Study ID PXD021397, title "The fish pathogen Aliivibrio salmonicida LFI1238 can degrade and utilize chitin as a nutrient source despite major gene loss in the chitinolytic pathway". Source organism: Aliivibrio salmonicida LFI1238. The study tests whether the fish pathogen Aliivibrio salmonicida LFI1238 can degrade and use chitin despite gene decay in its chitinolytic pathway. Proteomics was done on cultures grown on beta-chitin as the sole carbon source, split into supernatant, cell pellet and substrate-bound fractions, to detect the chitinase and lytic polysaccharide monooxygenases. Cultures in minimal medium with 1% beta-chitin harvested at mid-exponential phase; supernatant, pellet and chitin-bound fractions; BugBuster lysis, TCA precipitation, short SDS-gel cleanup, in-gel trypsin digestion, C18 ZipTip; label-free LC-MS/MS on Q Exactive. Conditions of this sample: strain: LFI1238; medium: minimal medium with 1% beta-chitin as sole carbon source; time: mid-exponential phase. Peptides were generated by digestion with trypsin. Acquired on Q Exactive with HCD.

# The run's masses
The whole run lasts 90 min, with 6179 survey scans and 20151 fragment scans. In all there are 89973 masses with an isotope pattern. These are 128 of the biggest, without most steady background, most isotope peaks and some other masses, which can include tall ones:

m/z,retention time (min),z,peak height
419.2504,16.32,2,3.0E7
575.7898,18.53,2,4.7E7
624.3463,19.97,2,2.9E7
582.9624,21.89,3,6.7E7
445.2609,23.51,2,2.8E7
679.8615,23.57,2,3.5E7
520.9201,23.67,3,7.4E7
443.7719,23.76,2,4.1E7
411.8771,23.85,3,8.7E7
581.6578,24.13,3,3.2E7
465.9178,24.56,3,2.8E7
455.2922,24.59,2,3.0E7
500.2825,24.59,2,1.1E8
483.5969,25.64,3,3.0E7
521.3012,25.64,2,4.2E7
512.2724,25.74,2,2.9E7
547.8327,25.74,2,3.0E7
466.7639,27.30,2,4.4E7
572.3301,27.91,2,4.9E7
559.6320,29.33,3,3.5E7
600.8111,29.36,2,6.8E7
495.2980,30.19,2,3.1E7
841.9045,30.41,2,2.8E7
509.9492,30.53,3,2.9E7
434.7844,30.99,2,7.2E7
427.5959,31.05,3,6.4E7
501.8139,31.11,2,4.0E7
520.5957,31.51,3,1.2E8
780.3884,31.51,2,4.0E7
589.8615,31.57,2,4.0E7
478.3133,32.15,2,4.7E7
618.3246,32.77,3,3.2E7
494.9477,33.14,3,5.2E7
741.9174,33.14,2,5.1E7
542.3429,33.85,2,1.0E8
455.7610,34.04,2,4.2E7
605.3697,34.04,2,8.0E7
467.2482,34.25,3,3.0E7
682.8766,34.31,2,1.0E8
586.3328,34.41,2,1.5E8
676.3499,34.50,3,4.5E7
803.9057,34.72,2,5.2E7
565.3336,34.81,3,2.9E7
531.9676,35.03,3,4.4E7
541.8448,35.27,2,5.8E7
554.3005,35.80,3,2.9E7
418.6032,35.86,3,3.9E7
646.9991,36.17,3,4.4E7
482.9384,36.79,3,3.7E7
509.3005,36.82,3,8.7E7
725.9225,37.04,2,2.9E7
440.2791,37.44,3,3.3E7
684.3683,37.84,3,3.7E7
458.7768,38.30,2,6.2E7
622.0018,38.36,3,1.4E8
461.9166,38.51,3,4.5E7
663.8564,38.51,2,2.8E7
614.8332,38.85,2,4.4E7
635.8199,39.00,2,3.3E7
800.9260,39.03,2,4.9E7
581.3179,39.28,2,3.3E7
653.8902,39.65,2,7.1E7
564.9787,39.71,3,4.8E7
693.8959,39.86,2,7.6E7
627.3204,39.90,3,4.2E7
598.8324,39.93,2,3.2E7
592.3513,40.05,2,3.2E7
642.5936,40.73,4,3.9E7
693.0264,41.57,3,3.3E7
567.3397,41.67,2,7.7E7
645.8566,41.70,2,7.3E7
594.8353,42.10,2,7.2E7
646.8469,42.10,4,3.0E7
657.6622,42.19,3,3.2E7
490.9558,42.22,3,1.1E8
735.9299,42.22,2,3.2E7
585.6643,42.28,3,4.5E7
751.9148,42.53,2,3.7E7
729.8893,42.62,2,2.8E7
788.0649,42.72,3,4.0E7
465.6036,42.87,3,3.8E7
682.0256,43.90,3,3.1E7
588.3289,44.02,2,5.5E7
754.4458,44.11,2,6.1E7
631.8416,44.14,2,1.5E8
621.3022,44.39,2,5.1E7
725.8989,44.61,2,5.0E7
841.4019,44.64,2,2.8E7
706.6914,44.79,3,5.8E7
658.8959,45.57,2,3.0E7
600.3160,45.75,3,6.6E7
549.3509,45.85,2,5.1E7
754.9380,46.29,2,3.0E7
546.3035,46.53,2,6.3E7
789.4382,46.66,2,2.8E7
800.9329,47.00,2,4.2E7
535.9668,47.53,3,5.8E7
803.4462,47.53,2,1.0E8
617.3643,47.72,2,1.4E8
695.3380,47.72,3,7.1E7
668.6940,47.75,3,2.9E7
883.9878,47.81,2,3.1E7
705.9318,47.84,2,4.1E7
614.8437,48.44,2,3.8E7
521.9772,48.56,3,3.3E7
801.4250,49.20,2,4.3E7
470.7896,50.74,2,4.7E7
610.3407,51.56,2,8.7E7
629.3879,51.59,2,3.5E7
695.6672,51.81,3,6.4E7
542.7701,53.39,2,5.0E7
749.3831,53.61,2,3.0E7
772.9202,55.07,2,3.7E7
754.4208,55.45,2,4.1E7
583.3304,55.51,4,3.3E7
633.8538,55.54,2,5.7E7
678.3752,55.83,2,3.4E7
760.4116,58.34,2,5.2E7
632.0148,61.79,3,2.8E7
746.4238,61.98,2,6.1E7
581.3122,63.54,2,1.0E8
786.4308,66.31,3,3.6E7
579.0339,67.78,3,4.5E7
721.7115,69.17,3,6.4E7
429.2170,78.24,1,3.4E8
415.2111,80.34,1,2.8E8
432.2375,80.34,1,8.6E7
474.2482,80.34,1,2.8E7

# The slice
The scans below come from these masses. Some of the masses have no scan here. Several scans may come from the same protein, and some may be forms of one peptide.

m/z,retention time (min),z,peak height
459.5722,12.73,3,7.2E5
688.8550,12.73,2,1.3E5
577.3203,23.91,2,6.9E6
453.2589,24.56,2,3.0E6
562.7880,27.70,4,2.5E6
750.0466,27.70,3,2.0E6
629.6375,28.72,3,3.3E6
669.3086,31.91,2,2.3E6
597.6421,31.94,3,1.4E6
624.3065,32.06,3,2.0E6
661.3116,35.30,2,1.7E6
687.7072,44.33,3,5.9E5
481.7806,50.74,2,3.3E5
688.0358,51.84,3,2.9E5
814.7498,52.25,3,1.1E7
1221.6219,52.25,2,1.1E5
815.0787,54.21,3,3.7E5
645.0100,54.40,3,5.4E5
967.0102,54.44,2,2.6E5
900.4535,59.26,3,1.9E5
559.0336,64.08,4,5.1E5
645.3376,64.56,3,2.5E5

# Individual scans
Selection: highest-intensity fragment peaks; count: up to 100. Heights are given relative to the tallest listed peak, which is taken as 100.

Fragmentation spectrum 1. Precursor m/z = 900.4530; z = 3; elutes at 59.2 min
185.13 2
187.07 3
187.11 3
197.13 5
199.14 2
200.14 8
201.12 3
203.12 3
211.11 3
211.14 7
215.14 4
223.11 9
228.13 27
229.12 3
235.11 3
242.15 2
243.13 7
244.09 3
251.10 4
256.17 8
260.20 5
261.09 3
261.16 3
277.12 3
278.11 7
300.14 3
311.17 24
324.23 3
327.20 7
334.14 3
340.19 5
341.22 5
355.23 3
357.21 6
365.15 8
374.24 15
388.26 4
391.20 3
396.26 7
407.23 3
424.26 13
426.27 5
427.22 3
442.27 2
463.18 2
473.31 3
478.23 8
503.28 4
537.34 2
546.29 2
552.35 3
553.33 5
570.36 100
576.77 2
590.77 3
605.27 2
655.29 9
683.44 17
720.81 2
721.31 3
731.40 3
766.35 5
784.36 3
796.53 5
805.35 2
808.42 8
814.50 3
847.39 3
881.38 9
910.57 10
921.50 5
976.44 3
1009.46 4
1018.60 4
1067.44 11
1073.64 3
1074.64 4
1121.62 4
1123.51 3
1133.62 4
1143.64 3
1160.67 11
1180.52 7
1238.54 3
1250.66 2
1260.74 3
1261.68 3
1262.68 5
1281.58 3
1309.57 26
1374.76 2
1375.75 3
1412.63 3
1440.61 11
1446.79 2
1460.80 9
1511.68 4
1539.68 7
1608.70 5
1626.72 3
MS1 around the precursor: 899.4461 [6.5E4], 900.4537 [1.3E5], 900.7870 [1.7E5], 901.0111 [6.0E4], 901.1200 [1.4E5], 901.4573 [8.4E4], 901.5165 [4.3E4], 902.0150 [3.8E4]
Assignment: ADFEFRN(deam)GELEMVSYNLIPVNLK 0.99
Marked peaks: 187.07 is b2+ | 187.11 is internal VS | 197.13 is internal PV | 200.14 is internal NL-CO | 211.14 is internal IP | 215.14 is internal EL-CO | 223.11 is internal SY-CO | 228.13 is internal NL | 243.13 is internal EL | 251.10 is internal SY | 260.20 is y2+ | 261.09 is internal EM | 277.12 is internal FE | 278.11 is internal YN | 311.17 is internal PVN | 324.23 is internal LIP | 327.20 is internal VNL | 334.14 is b3+ | 341.22 is internal NLI | 357.21 is y3-NH3+ | 365.15 is internal SYN | 374.24 is y3+ | 391.20 is internal YNL | 424.26 is internal IPVN | 463.18 is b4+ | 473.31 is y4+ | 478.23 is internal SYNL | 553.33 is y5-NH3+ | 570.36 is y5+ | 590.77 is b10++ | 655.29 is b11++ | 683.44 is y6+ | 720.81 is b12++ | 721.31 is b12++ isotope | 766.35 is b6+ | 796.53 is y7+ | 805.35 is b14-NH3++ | 881.38 is b7+ | 910.57 is y8+ | 1067.44 is b9+ | 1073.64 is y9+ | 1074.64 is y9+ isotope | 1143.64 is y10-NH3+ | 1160.67 is y10+ | 1180.52 is b10+ | 1281.58 is a11+ | 1309.57 is b11+ | 1412.63 is a12+ | 1440.61 is b12+ | 1511.68 is a13+ | 1539.68 is b13+ | 1608.70 is b14-H2O+ | 1626.72 is b14+

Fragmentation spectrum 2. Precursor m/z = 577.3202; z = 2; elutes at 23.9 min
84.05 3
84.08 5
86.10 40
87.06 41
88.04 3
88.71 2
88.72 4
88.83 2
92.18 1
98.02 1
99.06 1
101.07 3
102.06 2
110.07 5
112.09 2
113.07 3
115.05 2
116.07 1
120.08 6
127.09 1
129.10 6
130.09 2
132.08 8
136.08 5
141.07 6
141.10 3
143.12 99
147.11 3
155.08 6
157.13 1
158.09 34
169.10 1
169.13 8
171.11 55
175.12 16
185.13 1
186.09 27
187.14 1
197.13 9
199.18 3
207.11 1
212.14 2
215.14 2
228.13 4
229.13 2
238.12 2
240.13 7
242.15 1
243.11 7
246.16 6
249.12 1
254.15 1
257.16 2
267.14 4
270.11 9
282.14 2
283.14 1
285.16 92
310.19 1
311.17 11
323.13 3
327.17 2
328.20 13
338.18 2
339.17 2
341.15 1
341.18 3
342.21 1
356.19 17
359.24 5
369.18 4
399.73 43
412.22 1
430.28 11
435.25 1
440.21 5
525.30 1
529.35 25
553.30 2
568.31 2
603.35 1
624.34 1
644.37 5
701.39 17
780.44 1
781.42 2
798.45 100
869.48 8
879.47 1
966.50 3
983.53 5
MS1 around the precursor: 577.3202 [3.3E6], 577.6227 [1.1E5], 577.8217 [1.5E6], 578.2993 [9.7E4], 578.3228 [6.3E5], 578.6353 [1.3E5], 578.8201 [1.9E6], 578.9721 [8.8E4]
Assignment: GINAPGDVALAR 0.99
Marked peaks: 86.10 is immonium L/I | 87.06 is immonium N | 88.04 is immonium D | 112.09 is immonium R-NH3 | 127.09 is internal PG-CO | 141.10 is internal AP-CO | 143.12 is a2+ | 155.08 is internal PG | 157.13 is internal AL-CO | 158.09 is y1-NH3+ | 169.10 is internal AP | 171.11 is b2+ | 175.12 is y1+ | 185.13 is internal AL | 186.09 is internal NA | 228.13 is internal IN | 229.13 is y2-NH3+ | 246.16 is y2+ | 257.16 is a3+ | 267.14 is b3-H2O+ | 270.11 is internal PGD | 283.14 is internal NAP | 285.16 is b3+ | 328.20 is a4+ | 338.18 is b4-H2O+ | 339.17 is b4-NH3+ | 341.15 is internal APGD | 342.21 is y3-NH3+ | 356.19 is b4+ | 359.24 is y3+ | 369.18 is internal PGDV | 399.73 is y8++ | 430.28 is y4+ | 435.25 is y9++ | 440.21 is internal PGDVA | 529.35 is y5+ | 553.30 is internal PGDVAL | 568.31 is precursor-H2O++ | 644.37 is y6+ | 701.39 is y7+ | 780.44 is y8-H2O+ | 781.42 is y8-NH3+ | 798.45 is y8+ | 869.48 is y9+ | 966.50 is y10-NH3+ | 983.53 is y10+

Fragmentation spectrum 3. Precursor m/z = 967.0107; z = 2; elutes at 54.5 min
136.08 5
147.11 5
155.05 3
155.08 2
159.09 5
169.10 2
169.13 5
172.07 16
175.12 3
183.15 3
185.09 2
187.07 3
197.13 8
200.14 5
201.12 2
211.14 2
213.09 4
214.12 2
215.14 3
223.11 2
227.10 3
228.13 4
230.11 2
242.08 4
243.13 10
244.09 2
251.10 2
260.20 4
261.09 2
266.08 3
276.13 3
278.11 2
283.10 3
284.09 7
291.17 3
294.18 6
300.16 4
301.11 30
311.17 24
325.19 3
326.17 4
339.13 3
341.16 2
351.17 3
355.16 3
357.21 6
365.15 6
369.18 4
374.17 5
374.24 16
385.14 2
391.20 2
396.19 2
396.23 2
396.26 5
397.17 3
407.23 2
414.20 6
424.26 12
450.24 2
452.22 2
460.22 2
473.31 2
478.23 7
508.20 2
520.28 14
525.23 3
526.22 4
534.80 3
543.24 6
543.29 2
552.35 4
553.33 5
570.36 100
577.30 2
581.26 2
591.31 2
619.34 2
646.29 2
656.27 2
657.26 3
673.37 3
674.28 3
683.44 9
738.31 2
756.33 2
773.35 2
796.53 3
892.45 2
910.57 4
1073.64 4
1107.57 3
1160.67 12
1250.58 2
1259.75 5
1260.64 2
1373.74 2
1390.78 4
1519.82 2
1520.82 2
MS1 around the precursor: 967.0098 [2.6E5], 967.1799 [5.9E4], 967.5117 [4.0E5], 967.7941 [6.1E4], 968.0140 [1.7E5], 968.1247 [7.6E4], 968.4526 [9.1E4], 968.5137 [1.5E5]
Relative to scan 1, this peptide measures about 766.33 Da lighter. Recurring here: that scan's y3+, y4+, y5+, y6+, y7+, y8+, y9+ and y10+. Shifted by that mass: that scan's b9+ to 301.11 (b3+ here), b10+ to 414.20 (b4+ here), b11+ to 543.24 (b5+ here), b12+ to 674.28 (b6+ here), b13+ to 773.35 (b7+ here).
Assignment: NGELEMVSYNLIPVNLK 0.99
Marked peaks: 136.08 is immonium Y | 147.11 is y1+ | 155.05 is b2-NH3+ | 169.13 is internal PV-CO | 172.07 is b2+ | 183.15 is internal IP-CO | 187.07 is internal GE | 197.13 is internal PV | 200.14 is internal NL-CO | 211.14 is internal IP | 214.12 is internal VN | 215.14 is internal EL-CO | 223.11 is internal SY-CO | 228.13 is internal NL | 243.13 is internal EL | 251.10 is internal SY | 260.20 is y2+ | 261.09 is internal EM | 278.11 is internal YN | 283.10 is b3-H2O+ | 284.09 is b3-NH3+ | 300.16 is internal GEL | 301.11 is b3+ | 311.17 is internal PVN | 357.21 is y3-NH3+ | 365.15 is internal SYN | 374.17 is internal LEM | 374.24 is y3+ | 391.20 is internal YNL | 396.19 is b4-H2O+ | 397.17 is b4-NH3+ | 414.20 is b4+ | 424.26 is internal IPVN | 473.31 is y4+ | 478.23 is internal SYNL | 525.23 is b5-H2O+ | 526.22 is b5-NH3+ | 543.24 is b5+ | 553.33 is y5-NH3+ | 570.36 is y5+ | 646.29 is a6+ | 656.27 is b6-H2O+ | 657.26 is b6-NH3+ | 674.28 is b6+ | 683.44 is y6+ | 756.33 is b7-NH3+ | 773.35 is b7+ | 796.53 is y7+ | 910.57 is y8+ | 1073.64 is y9+ | 1160.67 is y10+ | 1250.58 is b11+ | 1390.78 is y12+ | 1519.82 is y13+ | 1520.82 is y13+ isotope

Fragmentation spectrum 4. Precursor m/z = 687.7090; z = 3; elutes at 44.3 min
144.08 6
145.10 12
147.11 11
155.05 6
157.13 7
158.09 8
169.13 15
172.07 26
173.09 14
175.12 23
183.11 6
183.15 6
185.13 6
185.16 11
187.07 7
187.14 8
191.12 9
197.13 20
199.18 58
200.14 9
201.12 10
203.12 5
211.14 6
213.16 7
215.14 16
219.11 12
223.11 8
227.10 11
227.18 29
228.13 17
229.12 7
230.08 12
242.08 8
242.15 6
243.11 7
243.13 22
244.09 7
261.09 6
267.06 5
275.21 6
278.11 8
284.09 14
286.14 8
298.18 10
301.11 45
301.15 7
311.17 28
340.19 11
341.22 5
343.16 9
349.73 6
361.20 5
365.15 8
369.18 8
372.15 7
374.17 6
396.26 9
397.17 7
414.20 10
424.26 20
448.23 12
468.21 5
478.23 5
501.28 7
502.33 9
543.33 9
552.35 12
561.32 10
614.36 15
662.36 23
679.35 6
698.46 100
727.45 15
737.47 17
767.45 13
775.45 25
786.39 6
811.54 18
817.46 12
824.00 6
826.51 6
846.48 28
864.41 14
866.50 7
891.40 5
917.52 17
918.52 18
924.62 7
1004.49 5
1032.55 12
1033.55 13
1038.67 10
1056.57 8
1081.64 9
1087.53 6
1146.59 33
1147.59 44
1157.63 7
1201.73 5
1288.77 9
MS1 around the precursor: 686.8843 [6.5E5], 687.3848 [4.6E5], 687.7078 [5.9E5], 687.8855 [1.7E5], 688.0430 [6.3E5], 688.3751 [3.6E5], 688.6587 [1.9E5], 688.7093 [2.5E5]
Against scan 3, this peptide measures about 128.10 Da heavier. Shared peaks include scan 3's b2+, b3+, b4+ and y1+. Shifted by that mass: scan 3's y3+ to 502.33 (y4+ here), y5+ to 698.46 (y6+ here), y6+ to 811.54 (y7+ here), y7+ to 924.62 (y8+ here), y8+ to 1038.67 (y9+ here).
Assignment: NGELEMVSYNLIPVNLKK 0.99
Marked peaks: 144.08 is a2+ | 147.11 is y1+ | 155.05 is b2-NH3+ | 172.07 is b2+ | 275.21 is y2+ | 284.09 is b3-NH3+ | 301.11 is b3+ | 311.17 is internal PVN | 341.22 is y6-NH3++ | 349.73 is y6++ | 365.15 is internal SYN | 374.17 is internal LEM | 397.17 is b4-NH3+ | 414.20 is b4+ | 424.26 is internal IPVN | 478.23 is internal SYNL | 502.33 is y4+ | 552.35 is internal PVNLK | 698.46 is y6+ | 811.54 is y7+ | 924.62 is y8+ | 1038.67 is y9+ | 1201.73 is y10+ | 1288.77 is y11+
Looks chimeric with: TAQILPEIISKEPLGPVVR, charge 3, m/z 687.41; its peaks: 173.09 is b2+ | 175.12 is y1+ | 301.15 is b3+ | 737.47 is y7+ | 866.50 is y8+ | 1081.64 is y10+

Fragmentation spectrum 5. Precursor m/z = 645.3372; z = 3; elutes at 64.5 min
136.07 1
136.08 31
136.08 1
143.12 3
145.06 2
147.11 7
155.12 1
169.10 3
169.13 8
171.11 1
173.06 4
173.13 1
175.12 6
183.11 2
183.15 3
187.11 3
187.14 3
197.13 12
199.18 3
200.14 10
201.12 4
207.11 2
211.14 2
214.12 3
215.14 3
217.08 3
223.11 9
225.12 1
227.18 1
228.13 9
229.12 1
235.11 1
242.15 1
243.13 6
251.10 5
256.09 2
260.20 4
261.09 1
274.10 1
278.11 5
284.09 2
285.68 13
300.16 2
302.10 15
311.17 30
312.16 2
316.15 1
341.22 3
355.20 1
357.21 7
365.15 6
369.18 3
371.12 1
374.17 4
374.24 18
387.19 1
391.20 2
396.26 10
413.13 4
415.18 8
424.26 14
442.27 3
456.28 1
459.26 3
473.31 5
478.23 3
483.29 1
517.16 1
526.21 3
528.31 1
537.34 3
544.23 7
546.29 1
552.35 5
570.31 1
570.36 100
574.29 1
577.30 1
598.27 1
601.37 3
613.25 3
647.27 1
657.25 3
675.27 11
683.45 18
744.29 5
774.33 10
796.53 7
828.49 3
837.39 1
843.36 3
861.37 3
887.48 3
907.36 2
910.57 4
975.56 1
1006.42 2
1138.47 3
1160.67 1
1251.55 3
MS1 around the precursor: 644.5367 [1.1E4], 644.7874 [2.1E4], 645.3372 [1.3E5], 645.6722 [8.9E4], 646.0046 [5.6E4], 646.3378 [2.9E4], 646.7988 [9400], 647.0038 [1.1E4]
Relative to scan 3, this peptide measures about 0.98 Da heavier. Recurring here: that scan's y2+, y3+, y4+, y5+, y6+, y7+, y8+ and y10+. Moved by the same mass: scan 3's b2+ to 173.06, b3+ to 302.10, b4+ to 415.18, b5+ to 544.23, b6+ to 675.27.
Assignment: N(deam)GELEMVSYNLIPVNLK 0.99
Marked peaks: 136.08 is immonium Y | 145.06 is a2+ | 147.11 is y1+ | 169.10 is internal VS-H2O | 169.13 is internal PV-CO | 173.06 is b2+ | 183.15 is internal IP-CO | 187.11 is internal VS | 197.13 is internal PV | 199.18 is internal LI-CO | 200.14 is internal NL-CO | 211.14 is internal IP | 214.12 is internal VN | 215.14 is internal EL-CO | 223.11 is internal SY-CO | 225.12 is internal EL-H2O | 227.18 is internal LI | 228.13 is internal NL | 243.13 is internal EL | 251.10 is internal SY | 260.20 is y2+ | 261.09 is internal EM | 274.10 is a3+ | 278.11 is internal YN | 284.09 is b3-H2O+ | 285.68 is y5++ | 300.16 is internal GEL | 302.10 is b3+ | 311.17 is internal PVN | 341.22 is internal NLI | 357.21 is y3-NH3+ | 365.15 is internal SYN | 374.17 is internal LEM | 374.24 is y3+ | 387.19 is a4+ | 391.20 is internal YNL | 415.18 is b4+ | 424.26 is internal IPVN | 456.28 is y4-NH3+ | 473.31 is y4+ | 478.23 is internal SYNL | 526.21 is b5-H2O+ | 544.23 is b5+ | 570.36 is y5+ | 647.27 is a6+ | 657.25 is b6-H2O+ | 675.27 is b6+ | 683.45 is y6+ | 774.33 is b7+ | 796.53 is y7+ | 843.36 is b8-H2O+ | 861.37 is b8+ | 910.57 is y8+ | 1006.42 is b9-H2O+ | 1138.47 is b10+ | 1160.67 is y10+ | 1251.55 is b11+

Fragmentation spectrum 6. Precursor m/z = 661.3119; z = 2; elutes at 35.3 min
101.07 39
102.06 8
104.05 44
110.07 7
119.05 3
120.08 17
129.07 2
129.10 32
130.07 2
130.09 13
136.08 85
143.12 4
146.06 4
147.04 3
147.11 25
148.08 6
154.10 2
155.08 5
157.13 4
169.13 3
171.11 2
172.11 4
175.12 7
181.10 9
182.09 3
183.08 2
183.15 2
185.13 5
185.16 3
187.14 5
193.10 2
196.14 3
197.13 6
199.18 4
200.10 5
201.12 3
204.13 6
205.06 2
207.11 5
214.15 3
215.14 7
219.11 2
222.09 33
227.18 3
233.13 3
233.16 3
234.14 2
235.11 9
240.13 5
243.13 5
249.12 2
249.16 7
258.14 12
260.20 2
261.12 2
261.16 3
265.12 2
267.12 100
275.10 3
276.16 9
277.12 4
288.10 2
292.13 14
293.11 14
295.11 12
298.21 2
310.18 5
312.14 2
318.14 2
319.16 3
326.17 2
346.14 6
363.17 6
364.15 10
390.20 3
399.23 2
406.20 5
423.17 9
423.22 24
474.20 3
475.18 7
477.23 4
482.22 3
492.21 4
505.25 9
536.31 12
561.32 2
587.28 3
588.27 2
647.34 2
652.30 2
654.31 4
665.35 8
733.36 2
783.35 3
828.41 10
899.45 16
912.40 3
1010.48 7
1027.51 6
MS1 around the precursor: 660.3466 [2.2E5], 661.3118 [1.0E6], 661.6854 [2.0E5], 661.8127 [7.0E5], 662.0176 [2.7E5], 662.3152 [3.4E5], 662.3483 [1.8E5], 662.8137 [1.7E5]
Assignment: MYQAYEIFEK 0.99
Marked peaks: 101.07 is immonium Q | 102.06 is immonium E | 104.05 is immonium M | 120.08 is immonium F | 129.10 is y1-H2O+ | 130.09 is y1-NH3+ | 136.08 is immonium Y | 147.11 is y1+ | 172.11 is internal QA-CO | 200.10 is internal QA | 207.11 is internal AY-CO | 215.14 is internal EI-CO | 233.16 is internal IF-CO | 235.11 is internal AY | 243.13 is internal EI | 249.12 is internal FE-CO | 258.14 is y2-H2O+ | 261.16 is internal IF | 265.12 is internal YE-CO | 267.12 is a2+ | 275.10 is internal YE-H2O | 276.16 is y2+ | 277.12 is internal FE | 292.13 is internal YQ | 293.11 is internal YE | 295.11 is b2+ | 346.14 is internal AYE-H2O | 363.17 is internal YQA | 364.15 is internal AYE | 390.20 is internal EIF | 406.20 is y3-NH3+ | 423.17 is b3+ | 423.22 is y3+ | 477.23 is internal AYEI | 492.21 is internal QAYE | 505.25 is y8-H2O++ | 536.31 is y4+ | 587.28 is y9-NH3++ | 647.34 is y5-H2O+ | 652.30 is precursor-H2O++ | 665.35 is y5+ | 828.41 is y6+ | 899.45 is y7+ | 1010.48 is y8-NH3+ | 1027.51 is y8+

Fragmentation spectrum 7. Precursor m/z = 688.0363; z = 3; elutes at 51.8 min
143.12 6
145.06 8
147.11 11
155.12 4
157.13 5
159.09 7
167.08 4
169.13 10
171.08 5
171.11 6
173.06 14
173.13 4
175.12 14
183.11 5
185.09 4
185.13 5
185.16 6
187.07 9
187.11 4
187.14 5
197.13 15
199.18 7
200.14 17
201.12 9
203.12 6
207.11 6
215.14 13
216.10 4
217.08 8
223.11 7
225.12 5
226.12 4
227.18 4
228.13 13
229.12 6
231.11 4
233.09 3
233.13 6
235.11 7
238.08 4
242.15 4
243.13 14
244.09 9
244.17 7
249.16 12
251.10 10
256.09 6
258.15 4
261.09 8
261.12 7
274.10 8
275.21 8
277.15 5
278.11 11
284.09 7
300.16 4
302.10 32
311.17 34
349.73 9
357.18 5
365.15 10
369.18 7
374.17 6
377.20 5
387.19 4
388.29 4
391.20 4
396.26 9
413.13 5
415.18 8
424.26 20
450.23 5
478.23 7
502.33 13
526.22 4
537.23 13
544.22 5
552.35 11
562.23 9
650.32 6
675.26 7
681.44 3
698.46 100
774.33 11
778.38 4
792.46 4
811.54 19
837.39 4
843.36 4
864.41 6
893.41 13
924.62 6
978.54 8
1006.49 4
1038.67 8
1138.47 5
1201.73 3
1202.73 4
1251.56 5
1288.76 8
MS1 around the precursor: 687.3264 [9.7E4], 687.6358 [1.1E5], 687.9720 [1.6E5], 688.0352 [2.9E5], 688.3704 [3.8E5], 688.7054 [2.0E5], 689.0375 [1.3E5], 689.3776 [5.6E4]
Compared with scan 4, this peptide measures about 0.98 Da heavier. The peaks in common include scan 4's y4+, y6+, y6++, y7+, y8+, y9+, y10+ and y11+. Shifted by that mass: scan 4's b2+ to 173.06, b3+ to 302.10, b4+ to 415.18.
Assignment: N(deam)GELEMVSYNLIPVNLKK 0.98
Marked peaks: 145.06 is a2+ | 147.11 is y1+ | 173.06 is b2+ | 274.10 is a3+ | 275.21 is y2+ | 284.09 is b3-H2O+ | 300.16 is internal GEL | 302.10 is b3+ | 311.17 is internal PVN | 349.73 is y6++ | 365.15 is internal SYN | 374.17 is internal LEM | 387.19 is a4+ | 388.29 is y3+ | 391.20 is internal YNL | 415.18 is b4+ | 424.26 is internal IPVN | 478.23 is internal SYNL | 502.33 is y4+ | 526.22 is b5-H2O+ | 544.22 is b5+ | 552.35 is internal PVNLK | 675.26 is b6+ | 681.44 is y6-NH3+ | 698.46 is y6+ | 774.33 is b7+ | 811.54 is y7+ | 843.36 is b8-H2O+ | 924.62 is y8+ | 1038.67 is y9+ | 1138.47 is b10+ | 1201.73 is y10+ | 1202.73 is y10+ isotope | 1251.56 is b11+ | 1288.76 is y11+

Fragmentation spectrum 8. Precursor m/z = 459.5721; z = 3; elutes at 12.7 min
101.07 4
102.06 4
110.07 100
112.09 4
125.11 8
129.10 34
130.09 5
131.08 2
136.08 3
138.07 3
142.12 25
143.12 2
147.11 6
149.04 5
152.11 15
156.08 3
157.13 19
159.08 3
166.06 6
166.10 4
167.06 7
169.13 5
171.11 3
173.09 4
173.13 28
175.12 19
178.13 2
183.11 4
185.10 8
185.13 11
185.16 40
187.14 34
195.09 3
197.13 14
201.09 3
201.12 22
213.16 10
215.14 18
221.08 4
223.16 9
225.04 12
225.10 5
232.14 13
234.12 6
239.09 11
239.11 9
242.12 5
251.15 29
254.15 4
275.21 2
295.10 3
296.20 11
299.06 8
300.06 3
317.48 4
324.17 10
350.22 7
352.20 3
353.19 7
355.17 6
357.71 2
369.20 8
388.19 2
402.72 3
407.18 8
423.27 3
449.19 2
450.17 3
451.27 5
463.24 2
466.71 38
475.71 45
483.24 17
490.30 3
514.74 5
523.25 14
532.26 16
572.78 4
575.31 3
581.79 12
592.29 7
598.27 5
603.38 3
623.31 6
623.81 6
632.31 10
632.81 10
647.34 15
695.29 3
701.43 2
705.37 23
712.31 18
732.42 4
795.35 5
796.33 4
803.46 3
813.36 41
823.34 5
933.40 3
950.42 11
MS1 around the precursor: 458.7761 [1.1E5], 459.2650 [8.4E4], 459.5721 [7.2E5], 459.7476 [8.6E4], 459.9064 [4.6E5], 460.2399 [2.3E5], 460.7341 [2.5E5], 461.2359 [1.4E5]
Assignment: LTVLHTNDNHGR 0.99
Marked peaks: 110.07 is immonium H | 112.09 is immonium R-NH3 | 173.13 is internal TV-CO | 175.12 is y1+ | 183.11 is internal TV-H2O | 185.10 is y3++ | 185.16 is internal VL-CO | 187.14 is a2+ | 195.09 is internal HG | 197.13 is b2-H2O+ | 201.12 is internal TV | 213.16 is internal VL | 215.14 is b2+ | 223.16 is internal LH-CO | 232.14 is y2+ | 239.11 is internal HT | 242.12 is y4++ | 251.15 is internal LH | 296.20 is b3-H2O+ | 350.22 is internal VLH | 352.20 is internal LHT | 355.17 is y9+++ | 369.20 is y3+ | 388.19 is y10+++ | 407.18 is y7++ | 451.27 is internal TVLH | 466.71 is y8-H2O++ | 475.71 is y8++ | 483.24 is y4+ | 523.25 is y9-H2O++ | 532.26 is y9++ | 572.78 is y10-H2O++ | 581.79 is y10++ | 598.27 is y5+ | 623.31 is y11-H2O++ | 623.81 is y11-NH3++ | 632.31 is y11++ | 632.81 is y11++ isotope | 695.29 is y6-NH3+ | 712.31 is y6+ | 795.35 is y7-H2O+ | 796.33 is y7-NH3+ | 813.36 is y7+ | 950.42 is y8+
Looks chimeric with: LAELTNKK, charge 2, m/z 458.78; its peaks: 147.11 is y1+ | 185.13 is b2+ | 275.21 is y2+ | 490.30 is y4+ | 603.38 is y5+ | 732.42 is y6+ | 803.46 is y7+

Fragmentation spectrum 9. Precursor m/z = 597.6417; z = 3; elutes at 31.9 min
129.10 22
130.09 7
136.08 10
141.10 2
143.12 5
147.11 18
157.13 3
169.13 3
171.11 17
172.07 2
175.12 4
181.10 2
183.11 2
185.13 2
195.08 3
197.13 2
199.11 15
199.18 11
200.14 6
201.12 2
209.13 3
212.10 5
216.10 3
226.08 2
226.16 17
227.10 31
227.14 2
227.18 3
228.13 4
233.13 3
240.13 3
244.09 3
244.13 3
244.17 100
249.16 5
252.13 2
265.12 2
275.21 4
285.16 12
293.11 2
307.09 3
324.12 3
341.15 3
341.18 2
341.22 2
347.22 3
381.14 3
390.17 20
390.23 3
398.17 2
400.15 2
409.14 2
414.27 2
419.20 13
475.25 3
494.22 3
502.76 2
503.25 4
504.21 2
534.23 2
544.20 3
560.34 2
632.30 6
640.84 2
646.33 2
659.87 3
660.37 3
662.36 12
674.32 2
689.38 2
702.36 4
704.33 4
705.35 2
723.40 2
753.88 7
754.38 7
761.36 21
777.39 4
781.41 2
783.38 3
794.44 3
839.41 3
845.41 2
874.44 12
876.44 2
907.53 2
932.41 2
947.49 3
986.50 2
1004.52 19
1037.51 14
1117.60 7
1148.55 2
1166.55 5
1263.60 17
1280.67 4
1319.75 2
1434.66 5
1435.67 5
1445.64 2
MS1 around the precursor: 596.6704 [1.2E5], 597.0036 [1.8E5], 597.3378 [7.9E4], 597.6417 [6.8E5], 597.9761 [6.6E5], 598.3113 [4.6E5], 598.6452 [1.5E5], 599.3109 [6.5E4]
Assignment: IGNPEYIGGIDFRDPK 0.99
Marked peaks: 129.10 is y1-H2O+ | 130.09 is y1-NH3+ | 136.08 is immonium Y | 143.12 is a2+ | 147.11 is y1+ | 171.11 is b2+ | 226.16 is y2-H2O+ | 227.14 is y2-NH3+ | 228.13 is internal IGG | 244.17 is y2+ | 285.16 is b3+ | 341.15 is internal NPE | 341.18 is y3-H2O+ | 341.22 is internal IGGI | 390.17 is internal PEY | 398.17 is internal GNPE | 419.20 is internal DFR | 494.22 is b5-NH3+ | 502.76 is y9++ | 503.25 is internal PEYI | 504.21 is internal NPEY | 534.23 is internal DFRD | 640.84 is y11++ | 662.36 is y5+ | 674.32 is b6+ | 753.88 is y13++ | 754.38 is y13++ isotope | 777.39 is y6+ | 839.41 is y15++ | 947.49 is y8+ | 986.50 is y9-H2O+ | 1004.52 is y9+ | 1117.60 is y10+ | 1280.67 is y11+

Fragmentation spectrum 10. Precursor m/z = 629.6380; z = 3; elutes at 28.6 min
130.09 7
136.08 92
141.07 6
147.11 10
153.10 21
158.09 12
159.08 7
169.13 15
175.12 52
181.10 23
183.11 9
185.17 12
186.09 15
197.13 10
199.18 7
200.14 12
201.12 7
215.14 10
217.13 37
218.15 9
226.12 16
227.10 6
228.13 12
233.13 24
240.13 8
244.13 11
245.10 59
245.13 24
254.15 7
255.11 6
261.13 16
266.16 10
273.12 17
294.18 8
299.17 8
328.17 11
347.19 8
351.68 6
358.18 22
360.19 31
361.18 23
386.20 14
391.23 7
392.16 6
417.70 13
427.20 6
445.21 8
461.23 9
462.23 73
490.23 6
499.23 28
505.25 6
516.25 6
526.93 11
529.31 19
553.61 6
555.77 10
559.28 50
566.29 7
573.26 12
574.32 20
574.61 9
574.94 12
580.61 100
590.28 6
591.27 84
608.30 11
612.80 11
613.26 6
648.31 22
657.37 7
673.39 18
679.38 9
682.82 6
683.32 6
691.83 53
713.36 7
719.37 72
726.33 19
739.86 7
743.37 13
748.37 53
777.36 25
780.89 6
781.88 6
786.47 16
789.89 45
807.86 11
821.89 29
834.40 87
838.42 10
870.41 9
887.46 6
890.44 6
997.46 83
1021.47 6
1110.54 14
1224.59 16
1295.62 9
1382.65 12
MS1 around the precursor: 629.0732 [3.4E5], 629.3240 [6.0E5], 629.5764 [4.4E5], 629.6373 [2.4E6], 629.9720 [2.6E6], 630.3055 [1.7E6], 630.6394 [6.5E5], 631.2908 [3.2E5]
Assignment: FPM(ox)LSANIYDKETGER 0.99
Marked peaks: 136.08 is immonium Y | 141.07 is internal SA-H2O | 158.09 is y1-NH3+ | 159.08 is internal SA | 175.12 is y1+ | 181.10 is y3++ | 183.11 is internal LS-H2O | 186.09 is internal AN | 200.14 is internal NI-CO | 201.12 is internal LS | 217.13 is a2+ | 228.13 is internal NI | 233.13 is internal M(ox)L-CO | 244.13 is internal DK | 245.10 is internal PM(ox) | 245.13 is b2+ | 255.11 is internal SAN-H2O | 261.13 is internal M(ox)L | 273.12 is internal SAN | 299.17 is internal ANI | 328.17 is b3-CH4SO+ | 351.68 is y6-NH3++ | 358.18 is internal PM(ox)L | 360.19 is y6++ | 361.18 is y3+ | 386.20 is internal LSAN | 392.16 is b3+ | 417.70 is y7++ | 445.21 is internal PM(ox)LS | 462.23 is y4+ | 490.23 is y8-H2O++ | 499.23 is y8++ | 505.25 is b4+ | 516.25 is internal PM(ox)LSA | 555.77 is y9++ | 573.26 is y5-H2O+ | 580.61 is y15+++ | 591.27 is y5+ | 608.30 is precursor-CH4SO+++ | 612.80 is y10++ | 648.31 is y11++ | 682.82 is y12-H2O++ | 683.32 is y12-NH3++ | 691.83 is y12++ | 713.36 is b7-CH4SO+ | 719.37 is y6+ | 739.86 is y13-NH3++ | 748.37 is y13++ | 777.36 is b7+ | 789.89 is y14-CH4SO++ | 821.89 is y14++ | 834.40 is y7+ | 838.42 is y15-CH4SO++ | 870.41 is y15++ | 890.44 is b8+ | 997.46 is y8+ | 1110.54 is y9+ | 1224.59 is y10+ | 1295.62 is y11+ | 1382.65 is y12+
Looks chimeric with: HKAEYTPHVDTGDYIIVINAEK, charge 4, m/z 629.07; its peaks: 147.11 is y1+ | 266.16 is b2+ | 347.19 is y3+ | 461.23 is y4+ | 574.32 is y5+ | 673.39 is y6+ | 786.47 is y7+

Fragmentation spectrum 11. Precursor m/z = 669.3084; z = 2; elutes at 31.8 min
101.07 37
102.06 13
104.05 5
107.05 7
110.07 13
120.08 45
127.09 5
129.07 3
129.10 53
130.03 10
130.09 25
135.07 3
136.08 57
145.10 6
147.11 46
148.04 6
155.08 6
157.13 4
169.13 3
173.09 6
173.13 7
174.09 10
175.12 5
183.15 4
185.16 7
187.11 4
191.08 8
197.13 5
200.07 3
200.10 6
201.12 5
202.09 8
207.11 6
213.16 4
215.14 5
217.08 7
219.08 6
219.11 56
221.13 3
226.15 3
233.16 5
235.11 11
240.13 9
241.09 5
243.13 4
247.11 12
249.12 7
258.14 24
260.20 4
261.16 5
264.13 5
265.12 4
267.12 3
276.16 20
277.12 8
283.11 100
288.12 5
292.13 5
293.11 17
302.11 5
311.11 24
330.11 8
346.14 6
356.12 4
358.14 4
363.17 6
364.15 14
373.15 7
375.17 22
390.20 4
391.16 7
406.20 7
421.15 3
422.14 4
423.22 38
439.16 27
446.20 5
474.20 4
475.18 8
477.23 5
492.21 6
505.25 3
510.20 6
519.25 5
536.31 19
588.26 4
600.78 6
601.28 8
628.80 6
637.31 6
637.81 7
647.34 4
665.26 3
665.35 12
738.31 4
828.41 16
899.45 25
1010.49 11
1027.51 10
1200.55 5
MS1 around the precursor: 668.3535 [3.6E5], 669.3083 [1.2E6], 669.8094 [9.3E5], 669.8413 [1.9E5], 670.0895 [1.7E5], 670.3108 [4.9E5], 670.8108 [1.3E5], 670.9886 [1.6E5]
Against scan 6, this peptide measures about 15.99 Da heavier. The peaks in common include scan 6's y1+, y2+, y3+, y4+, y5+, y6+, y7+ and y8+. Shifted by that mass: scan 6's b2+ to 311.11, b3+ to 439.16.
Assignment: M(ox)YQAYEIFEK 0.99
Marked peaks: 101.07 is immonium Q | 102.06 is immonium E | 104.05 is immonium M | 120.08 is immonium F | 129.10 is y1-H2O+ | 130.09 is y1-NH3+ | 136.08 is immonium Y | 147.11 is y1+ | 200.10 is internal QA | 207.11 is internal AY-CO | 215.14 is internal EI-CO | 233.16 is internal IF-CO | 235.11 is internal AY | 243.13 is internal EI | 247.11 is b2-CH4SO+ | 249.12 is internal FE-CO | 258.14 is y2-H2O+ | 261.16 is internal IF | 264.13 is internal YQ-CO | 265.12 is internal YE-CO | 276.16 is y2+ | 277.12 is internal FE | 283.11 is a2+ | 292.13 is internal YQ | 293.11 is internal YE | 311.11 is b2+ | 346.14 is internal AYE-H2O | 363.17 is internal YQA | 364.15 is internal AYE | 375.17 is b3-CH4SO+ | 390.20 is internal EIF | 406.20 is y3-NH3+ | 421.15 is b3-H2O+ | 422.14 is b3-NH3+ | 423.22 is y3+ | 439.16 is b3+ | 446.20 is b4-CH4SO+ | 477.23 is internal AYEI | 492.21 is internal QAYE | 505.25 is y8-H2O++ | 510.20 is b4+ | 536.31 is y4+ | 637.31 is precursor-CH4SO++ | 637.81 is precursor-CH4SO++ isotope | 647.34 is y5-H2O+ | 665.35 is y5+ | 738.31 is b6-CH4SO+ | 828.41 is y6+ | 899.45 is y7+ | 1010.49 is y8-NH3+ | 1027.51 is y8+

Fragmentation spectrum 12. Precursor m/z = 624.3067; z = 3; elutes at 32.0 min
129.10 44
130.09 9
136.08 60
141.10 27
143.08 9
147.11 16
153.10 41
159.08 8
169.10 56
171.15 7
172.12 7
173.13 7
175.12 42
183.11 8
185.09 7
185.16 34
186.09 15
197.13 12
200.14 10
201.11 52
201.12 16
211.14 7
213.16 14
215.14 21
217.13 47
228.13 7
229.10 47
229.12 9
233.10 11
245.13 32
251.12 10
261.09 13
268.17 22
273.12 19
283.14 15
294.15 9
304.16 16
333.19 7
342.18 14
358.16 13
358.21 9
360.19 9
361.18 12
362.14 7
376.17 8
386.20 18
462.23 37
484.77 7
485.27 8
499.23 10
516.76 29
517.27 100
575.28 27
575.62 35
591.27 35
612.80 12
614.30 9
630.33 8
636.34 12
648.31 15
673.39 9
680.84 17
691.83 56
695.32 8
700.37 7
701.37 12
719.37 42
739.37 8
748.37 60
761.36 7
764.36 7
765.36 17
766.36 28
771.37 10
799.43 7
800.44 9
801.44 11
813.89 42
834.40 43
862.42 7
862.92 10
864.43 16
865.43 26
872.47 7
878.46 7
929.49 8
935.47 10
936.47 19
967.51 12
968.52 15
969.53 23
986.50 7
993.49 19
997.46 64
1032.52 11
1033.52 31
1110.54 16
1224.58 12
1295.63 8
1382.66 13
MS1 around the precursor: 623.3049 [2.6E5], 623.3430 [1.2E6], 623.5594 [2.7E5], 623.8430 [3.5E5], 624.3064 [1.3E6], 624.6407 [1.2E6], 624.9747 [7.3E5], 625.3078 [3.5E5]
Compared with scan 10, this peptide measures about 15.99 Da lighter. Shared peaks include that scan's y9+, y10+, y10++, y11+, y11++, y12+, y12++ and y13++. Shifted by that mass, divided by the ion's charge: scan 10's b3+ to 376.17, b7+ to 761.36, y14++ to 813.89, y15++ to 862.42, y15+++ to 575.28.
Assignment: FPMLSANIYDKETGER 0.99
Marked peaks: 136.08 is immonium Y | 175.12 is y1+ | 217.13 is a2+ | 245.13 is b2+ | 273.12 is internal SAN | 304.16 is y2+ | 342.18 is internal PML | 358.16 is b3-H2O+ | 360.19 is y6++ | 361.18 is y3+ | 376.17 is b3+ | 386.20 is internal LSAN | 462.23 is y4+ | 499.23 is y8++ | 575.28 is y15+++ | 575.62 is y15+++ isotope | 591.27 is y5+ | 612.80 is y10++ | 614.30 is internal PMLSAN | 648.31 is y11++ | 691.83 is y12++ | 719.37 is y6+ | 739.37 is y13-H2O++ | 748.37 is y13++ | 761.36 is b7+ | 813.89 is y14++ | 834.40 is y7+ | 862.42 is y15++ | 862.92 is y15++ isotope | 997.46 is y8+ | 1110.54 is y9+ | 1224.58 is y10+ | 1295.63 is y11+ | 1382.66 is y12+

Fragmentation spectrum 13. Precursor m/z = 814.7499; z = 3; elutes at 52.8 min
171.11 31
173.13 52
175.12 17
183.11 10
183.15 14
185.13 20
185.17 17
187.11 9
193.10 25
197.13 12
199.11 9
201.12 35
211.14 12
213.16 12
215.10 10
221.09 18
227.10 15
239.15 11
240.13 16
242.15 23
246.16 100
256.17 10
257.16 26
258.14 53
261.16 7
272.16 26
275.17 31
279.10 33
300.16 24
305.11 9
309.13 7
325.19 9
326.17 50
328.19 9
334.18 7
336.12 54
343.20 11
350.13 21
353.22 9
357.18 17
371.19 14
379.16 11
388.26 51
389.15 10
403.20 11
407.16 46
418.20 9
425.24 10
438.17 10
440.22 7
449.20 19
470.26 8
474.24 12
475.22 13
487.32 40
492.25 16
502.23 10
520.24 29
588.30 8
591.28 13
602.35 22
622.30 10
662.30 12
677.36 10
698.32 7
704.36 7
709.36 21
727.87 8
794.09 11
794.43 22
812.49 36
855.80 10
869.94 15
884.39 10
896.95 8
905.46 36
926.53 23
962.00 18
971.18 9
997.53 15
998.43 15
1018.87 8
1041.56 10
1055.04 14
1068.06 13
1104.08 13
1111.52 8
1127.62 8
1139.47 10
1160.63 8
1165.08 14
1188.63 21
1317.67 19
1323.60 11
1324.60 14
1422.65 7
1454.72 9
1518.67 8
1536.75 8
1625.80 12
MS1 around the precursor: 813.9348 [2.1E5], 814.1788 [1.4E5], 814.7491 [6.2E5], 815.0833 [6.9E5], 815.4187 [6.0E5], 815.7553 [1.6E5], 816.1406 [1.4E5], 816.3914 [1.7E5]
Assignment: IGYDAIALGNHEFDNPLDVLQK 0.99
Marked peaks: 171.11 is b2+ | 242.15 is internal ALG | 256.17 is internal AIA | 257.16 is y2-H2O+ | 258.14 is y2-NH3+ | 275.17 is y2+ | 300.16 is internal DAI | 309.13 is internal GNH | 325.19 is internal NPL | 326.17 is internal PLD | 328.19 is internal LDV | 334.18 is b3+ | 336.12 is internal GYD | 350.13 is internal YDA | 371.19 is internal DAIA | 388.26 is y3+ | 407.16 is internal GYDA | 425.24 is internal PLDV | 438.17 is internal GNHE | 440.22 is internal DNPL | 449.20 is b4+ | 487.32 is y4+ | 492.25 is a5+ | 502.23 is b5-H2O+ | 520.24 is b5+ | 602.35 is y5+ | 704.36 is b7+ | 727.87 is y12++ | 812.49 is y7+ | 869.94 is y15++ | 896.95 is y16-NH3++ | 905.46 is y16++ | 926.53 is y8+ | 962.00 is y17++ | 1041.56 is y9+ | 1055.04 is y19++ | 1165.08 is y21++ | 1188.63 is y10+ | 1317.67 is y11+ | 1454.72 is y12+ | 1625.80 is y14+

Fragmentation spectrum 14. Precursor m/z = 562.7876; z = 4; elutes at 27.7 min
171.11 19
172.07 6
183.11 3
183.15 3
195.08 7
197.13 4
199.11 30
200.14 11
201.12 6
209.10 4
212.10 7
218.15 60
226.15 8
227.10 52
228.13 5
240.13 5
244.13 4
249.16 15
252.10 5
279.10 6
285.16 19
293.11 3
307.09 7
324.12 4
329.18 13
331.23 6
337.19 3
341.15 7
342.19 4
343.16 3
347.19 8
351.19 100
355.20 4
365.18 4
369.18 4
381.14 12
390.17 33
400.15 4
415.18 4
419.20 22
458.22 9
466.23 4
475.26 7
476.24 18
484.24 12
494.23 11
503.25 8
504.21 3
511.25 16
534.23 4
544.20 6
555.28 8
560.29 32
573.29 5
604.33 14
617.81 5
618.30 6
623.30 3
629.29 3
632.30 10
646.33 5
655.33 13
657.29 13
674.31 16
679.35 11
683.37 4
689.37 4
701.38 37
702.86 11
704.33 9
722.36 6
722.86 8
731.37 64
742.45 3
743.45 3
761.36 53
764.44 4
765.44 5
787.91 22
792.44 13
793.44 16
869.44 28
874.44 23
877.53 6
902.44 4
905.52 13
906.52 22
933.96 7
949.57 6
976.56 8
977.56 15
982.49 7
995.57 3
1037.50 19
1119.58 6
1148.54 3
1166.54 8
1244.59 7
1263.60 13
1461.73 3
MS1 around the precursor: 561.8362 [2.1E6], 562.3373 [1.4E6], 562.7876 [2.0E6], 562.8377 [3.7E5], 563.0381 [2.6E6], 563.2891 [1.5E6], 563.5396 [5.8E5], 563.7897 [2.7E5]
Compared with scan 9, the neutral mass is about 457.22 Da heavier. Shared peaks include that scan's b2+, b3+ and b6+. Shifted by that mass, divided by the ion's charge: scan 9's y1+ to 604.33 (y5+ here), y2+ to 701.38 (y6+ here), y5+ to 1119.58 (y9+ here), y9+ to 1461.73 (y13+ here), y9++ to 731.37 (y13++ here).
Assignment: IGNPEYIGGIDFRDPKEEAK 0.99
Marked peaks: 171.11 is b2+ | 172.07 is internal GN | 199.11 is internal PE-CO | 200.14 is y2-H2O+ | 201.12 is y2-NH3+ | 212.10 is internal NP | 218.15 is y2+ | 226.15 is internal PK | 227.10 is internal PE | 228.13 is internal IGG | 285.16 is b3+ | 293.11 is internal EY | 329.18 is y3-H2O+ | 337.19 is internal PKE-H2O | 341.15 is internal NPE | 342.19 is y6-H2O++ | 343.16 is internal GGID | 347.19 is y3+ | 351.19 is y6++ | 355.20 is internal PKE | 365.18 is b4-NH3+ | 390.17 is internal PEY | 419.20 is internal DFR | 458.22 is y4-H2O+ | 476.24 is y4+ | 484.24 is internal PKEE | 494.23 is b5-NH3+ | 503.25 is internal PEYI | 504.21 is internal NPEY | 511.25 is b5+ | 534.23 is internal DFRD | 555.28 is internal PKEEA | 560.29 is y9++ | 604.33 is y5+ | 617.81 is y10++ | 618.30 is y10++ isotope | 655.33 is y17+++ | 657.29 is b6-NH3+ | 674.31 is b6+ | 683.37 is y6-H2O+ | 701.38 is y6+ | 702.86 is y12++ | 722.36 is y13-H2O++ | 722.86 is y13-H2O++ isotope | 731.37 is y13++ | 787.91 is y14++ | 869.44 is y15++ | 933.96 is y16++ | 982.49 is y17++ | 1119.58 is y9+ | 1461.73 is y13+

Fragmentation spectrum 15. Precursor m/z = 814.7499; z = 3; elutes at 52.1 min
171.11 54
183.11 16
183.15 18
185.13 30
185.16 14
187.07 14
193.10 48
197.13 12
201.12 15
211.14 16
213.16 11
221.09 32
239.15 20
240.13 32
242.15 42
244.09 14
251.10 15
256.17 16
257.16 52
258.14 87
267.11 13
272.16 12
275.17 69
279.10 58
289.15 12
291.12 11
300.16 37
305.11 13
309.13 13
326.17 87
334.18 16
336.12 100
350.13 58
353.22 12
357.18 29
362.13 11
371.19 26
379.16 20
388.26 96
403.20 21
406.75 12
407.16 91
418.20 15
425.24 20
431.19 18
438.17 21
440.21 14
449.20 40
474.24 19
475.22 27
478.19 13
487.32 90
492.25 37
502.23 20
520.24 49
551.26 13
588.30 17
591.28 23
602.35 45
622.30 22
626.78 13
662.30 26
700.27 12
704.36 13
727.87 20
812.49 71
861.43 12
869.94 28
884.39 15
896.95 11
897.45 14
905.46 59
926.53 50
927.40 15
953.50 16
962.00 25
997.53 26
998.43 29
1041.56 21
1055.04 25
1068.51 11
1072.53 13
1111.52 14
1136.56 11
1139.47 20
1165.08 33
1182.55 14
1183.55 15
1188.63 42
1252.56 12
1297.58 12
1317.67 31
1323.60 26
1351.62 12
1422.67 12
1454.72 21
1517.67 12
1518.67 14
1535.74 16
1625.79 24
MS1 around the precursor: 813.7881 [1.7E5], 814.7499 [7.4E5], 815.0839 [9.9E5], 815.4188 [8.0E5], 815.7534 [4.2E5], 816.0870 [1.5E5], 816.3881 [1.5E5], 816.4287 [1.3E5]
Same precursor as scan 13. Shared peaks include that scan's y12+, y12++, y14+, y15++, y16++, y17++, y19++ and y21++.
Assignment: IGYDAIALGNHEFDNPLDVLQK 0.99
Marked peaks: 171.11 is b2+ | 183.15 is internal PL-CO | 185.13 is internal AI | 185.16 is internal VL-CO | 187.07 is internal DA | 193.10 is internal GY-CO | 211.14 is internal PL | 213.16 is internal VL | 221.09 is internal GY | 242.15 is internal LQ | 251.10 is internal YD-CO | 256.17 is internal AIA | 257.16 is y2-H2O+ | 258.14 is y2-NH3+ | 267.11 is internal HE | 275.17 is y2+ | 279.10 is internal YD | 300.16 is internal DAI | 309.13 is internal GNH | 326.17 is internal PLD | 334.18 is b3+ | 336.12 is internal GYD | 350.13 is internal YDA | 371.19 is internal DAIA | 388.26 is y3+ | 406.75 is y7++ | 407.16 is internal GYDA | 425.24 is internal PLDV | 431.19 is b4-H2O+ | 438.17 is internal GNHE | 440.21 is internal DNPL | 449.20 is b4+ | 487.32 is y4+ | 492.25 is a5+ | 502.23 is b5-H2O+ | 520.24 is b5+ | 602.35 is y5+ | 704.36 is b7+ | 727.87 is y12++ | 812.49 is y7+ | 861.43 is y15-NH3++ | 869.94 is y15++ | 896.95 is y16-NH3++ | 897.45 is y16-NH3++ isotope | 905.46 is y16++ | 926.53 is y8+ | 953.50 is y17-NH3++ | 962.00 is y17++ | 997.53 is y18++ | 1041.56 is y9+ | 1055.04 is y19++ | 1136.56 is y20++ | 1165.08 is y21++ | 1188.63 is y10+ | 1317.67 is y11+ | 1454.72 is y12+ | 1625.79 is y14+

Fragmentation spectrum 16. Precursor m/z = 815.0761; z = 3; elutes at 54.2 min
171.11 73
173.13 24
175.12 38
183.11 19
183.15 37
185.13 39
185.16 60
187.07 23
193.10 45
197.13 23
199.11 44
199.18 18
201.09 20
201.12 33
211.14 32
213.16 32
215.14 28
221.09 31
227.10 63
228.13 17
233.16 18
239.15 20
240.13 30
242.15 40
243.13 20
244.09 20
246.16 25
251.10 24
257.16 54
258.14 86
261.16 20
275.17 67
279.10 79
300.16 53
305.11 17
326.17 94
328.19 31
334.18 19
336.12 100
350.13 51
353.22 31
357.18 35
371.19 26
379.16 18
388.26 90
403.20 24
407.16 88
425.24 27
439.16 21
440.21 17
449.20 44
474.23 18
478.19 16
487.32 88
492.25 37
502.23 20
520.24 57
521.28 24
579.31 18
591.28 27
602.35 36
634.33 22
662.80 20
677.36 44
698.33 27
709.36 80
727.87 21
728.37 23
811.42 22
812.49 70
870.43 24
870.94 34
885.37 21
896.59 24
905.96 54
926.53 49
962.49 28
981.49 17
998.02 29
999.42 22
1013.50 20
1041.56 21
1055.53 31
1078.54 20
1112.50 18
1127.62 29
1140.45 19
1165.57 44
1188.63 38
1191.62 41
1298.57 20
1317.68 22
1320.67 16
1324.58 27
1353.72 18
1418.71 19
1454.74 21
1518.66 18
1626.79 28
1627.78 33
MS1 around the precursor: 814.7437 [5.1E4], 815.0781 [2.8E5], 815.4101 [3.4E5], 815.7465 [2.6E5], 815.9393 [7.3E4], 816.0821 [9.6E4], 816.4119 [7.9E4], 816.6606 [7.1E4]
Against scan 13, the neutral mass is about 0.98 Da heavier. Shared peaks include scan 13's y5+, y7+, y8+, y9+, y10+, y11+, y12+ and y12++. Moved by the same mass, divided by the ion's charge: scan 13's y14+ to 1626.79, y15++ to 870.43, y16++ to 905.96, y17++ to 962.49, y19++ to 1055.53.
Assignment: IGYDAIALGN(deam)HEFDNPLDVLQK 0.95
Marked peaks: 171.11 is b2+ | 242.15 is internal ALG | 257.16 is y2-H2O+ | 258.14 is y2-NH3+ | 275.17 is y2+ | 300.16 is internal DAI | 326.17 is internal PLD | 328.19 is internal LDV | 334.18 is b3+ | 336.12 is internal GYD | 350.13 is internal YDA | 357.18 is internal ALGN(deam) | 371.19 is internal DAIA | 388.26 is y3+ | 407.16 is internal GYDA | 425.24 is internal PLDV | 439.16 is internal GN(deam)HE | 440.21 is internal DNPL | 449.20 is b4+ | 487.32 is y4+ | 492.25 is a5+ | 502.23 is b5-H2O+ | 520.24 is b5+ | 521.28 is y9++ | 602.35 is y5+ | 727.87 is y12++ | 728.37 is y12++ isotope | 812.49 is y7+ | 870.43 is y15++ | 870.94 is y15++ isotope | 905.96 is y16++ | 926.53 is y8+ | 962.49 is y17++ | 998.02 is y18++ | 1041.56 is y9+ | 1055.53 is y19++ | 1165.57 is y21++ | 1188.63 is y10+ | 1317.68 is y11+ | 1454.74 is y12+ | 1626.79 is y14+

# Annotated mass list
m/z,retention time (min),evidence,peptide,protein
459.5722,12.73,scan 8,LTVLHTNDNHGR,nutA
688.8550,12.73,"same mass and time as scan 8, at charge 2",LTVLHTNDNHGR,nutA
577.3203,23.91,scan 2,GINAPGDVALAR,nutA
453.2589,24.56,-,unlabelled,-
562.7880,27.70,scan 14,IGNPEYIGGIDFRDPKEEAK,nutA
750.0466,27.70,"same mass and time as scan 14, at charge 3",IGNPEYIGGIDFRDPKEEAK,nutA
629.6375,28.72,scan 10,FPM(ox)LSANIYDKETGER,nutA
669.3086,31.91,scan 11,M(ox)YQAYEIFEK,nutA
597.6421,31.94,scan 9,IGNPEYIGGIDFRDPK,nutA
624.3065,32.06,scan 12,FPMLSANIYDKETGER,nutA
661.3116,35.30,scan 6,MYQAYEIFEK,nutA
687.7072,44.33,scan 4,NGELEMVSYNLIPVNLKK,nutA
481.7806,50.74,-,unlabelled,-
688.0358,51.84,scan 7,N(deam)GELEMVSYNLIPVNLKK,nutA
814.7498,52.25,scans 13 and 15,IGYDAIALGNHEFDNPLDVLQK,nutA
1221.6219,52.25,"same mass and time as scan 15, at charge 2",IGYDAIALGNHEFDNPLDVLQK,nutA
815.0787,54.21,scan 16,IGYDAIALGN(deam)HEFDNPLDVLQK,nutA
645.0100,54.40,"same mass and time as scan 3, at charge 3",NGELEMVSYNLIPVNLK,nutA
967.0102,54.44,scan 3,NGELEMVSYNLIPVNLK,nutA
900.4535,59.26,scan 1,ADFEFRN(deam)GELEMVSYNLIPVNLK,nutA
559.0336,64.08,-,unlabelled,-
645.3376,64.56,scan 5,N(deam)GELEMVSYNLIPVNLK,nutA

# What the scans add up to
- Scans 1, 2, 3, 4, 5, 6, 7, 8, 9, 10, 11, 12, 13, 14, 15 and 16: 10 peptides of 5'-nucleotidase (nutA, B6EHI5). These scans cover residues 38-49, 111-132, 139-164, 182-201, 231-242 and 302-325 of its 553 residues.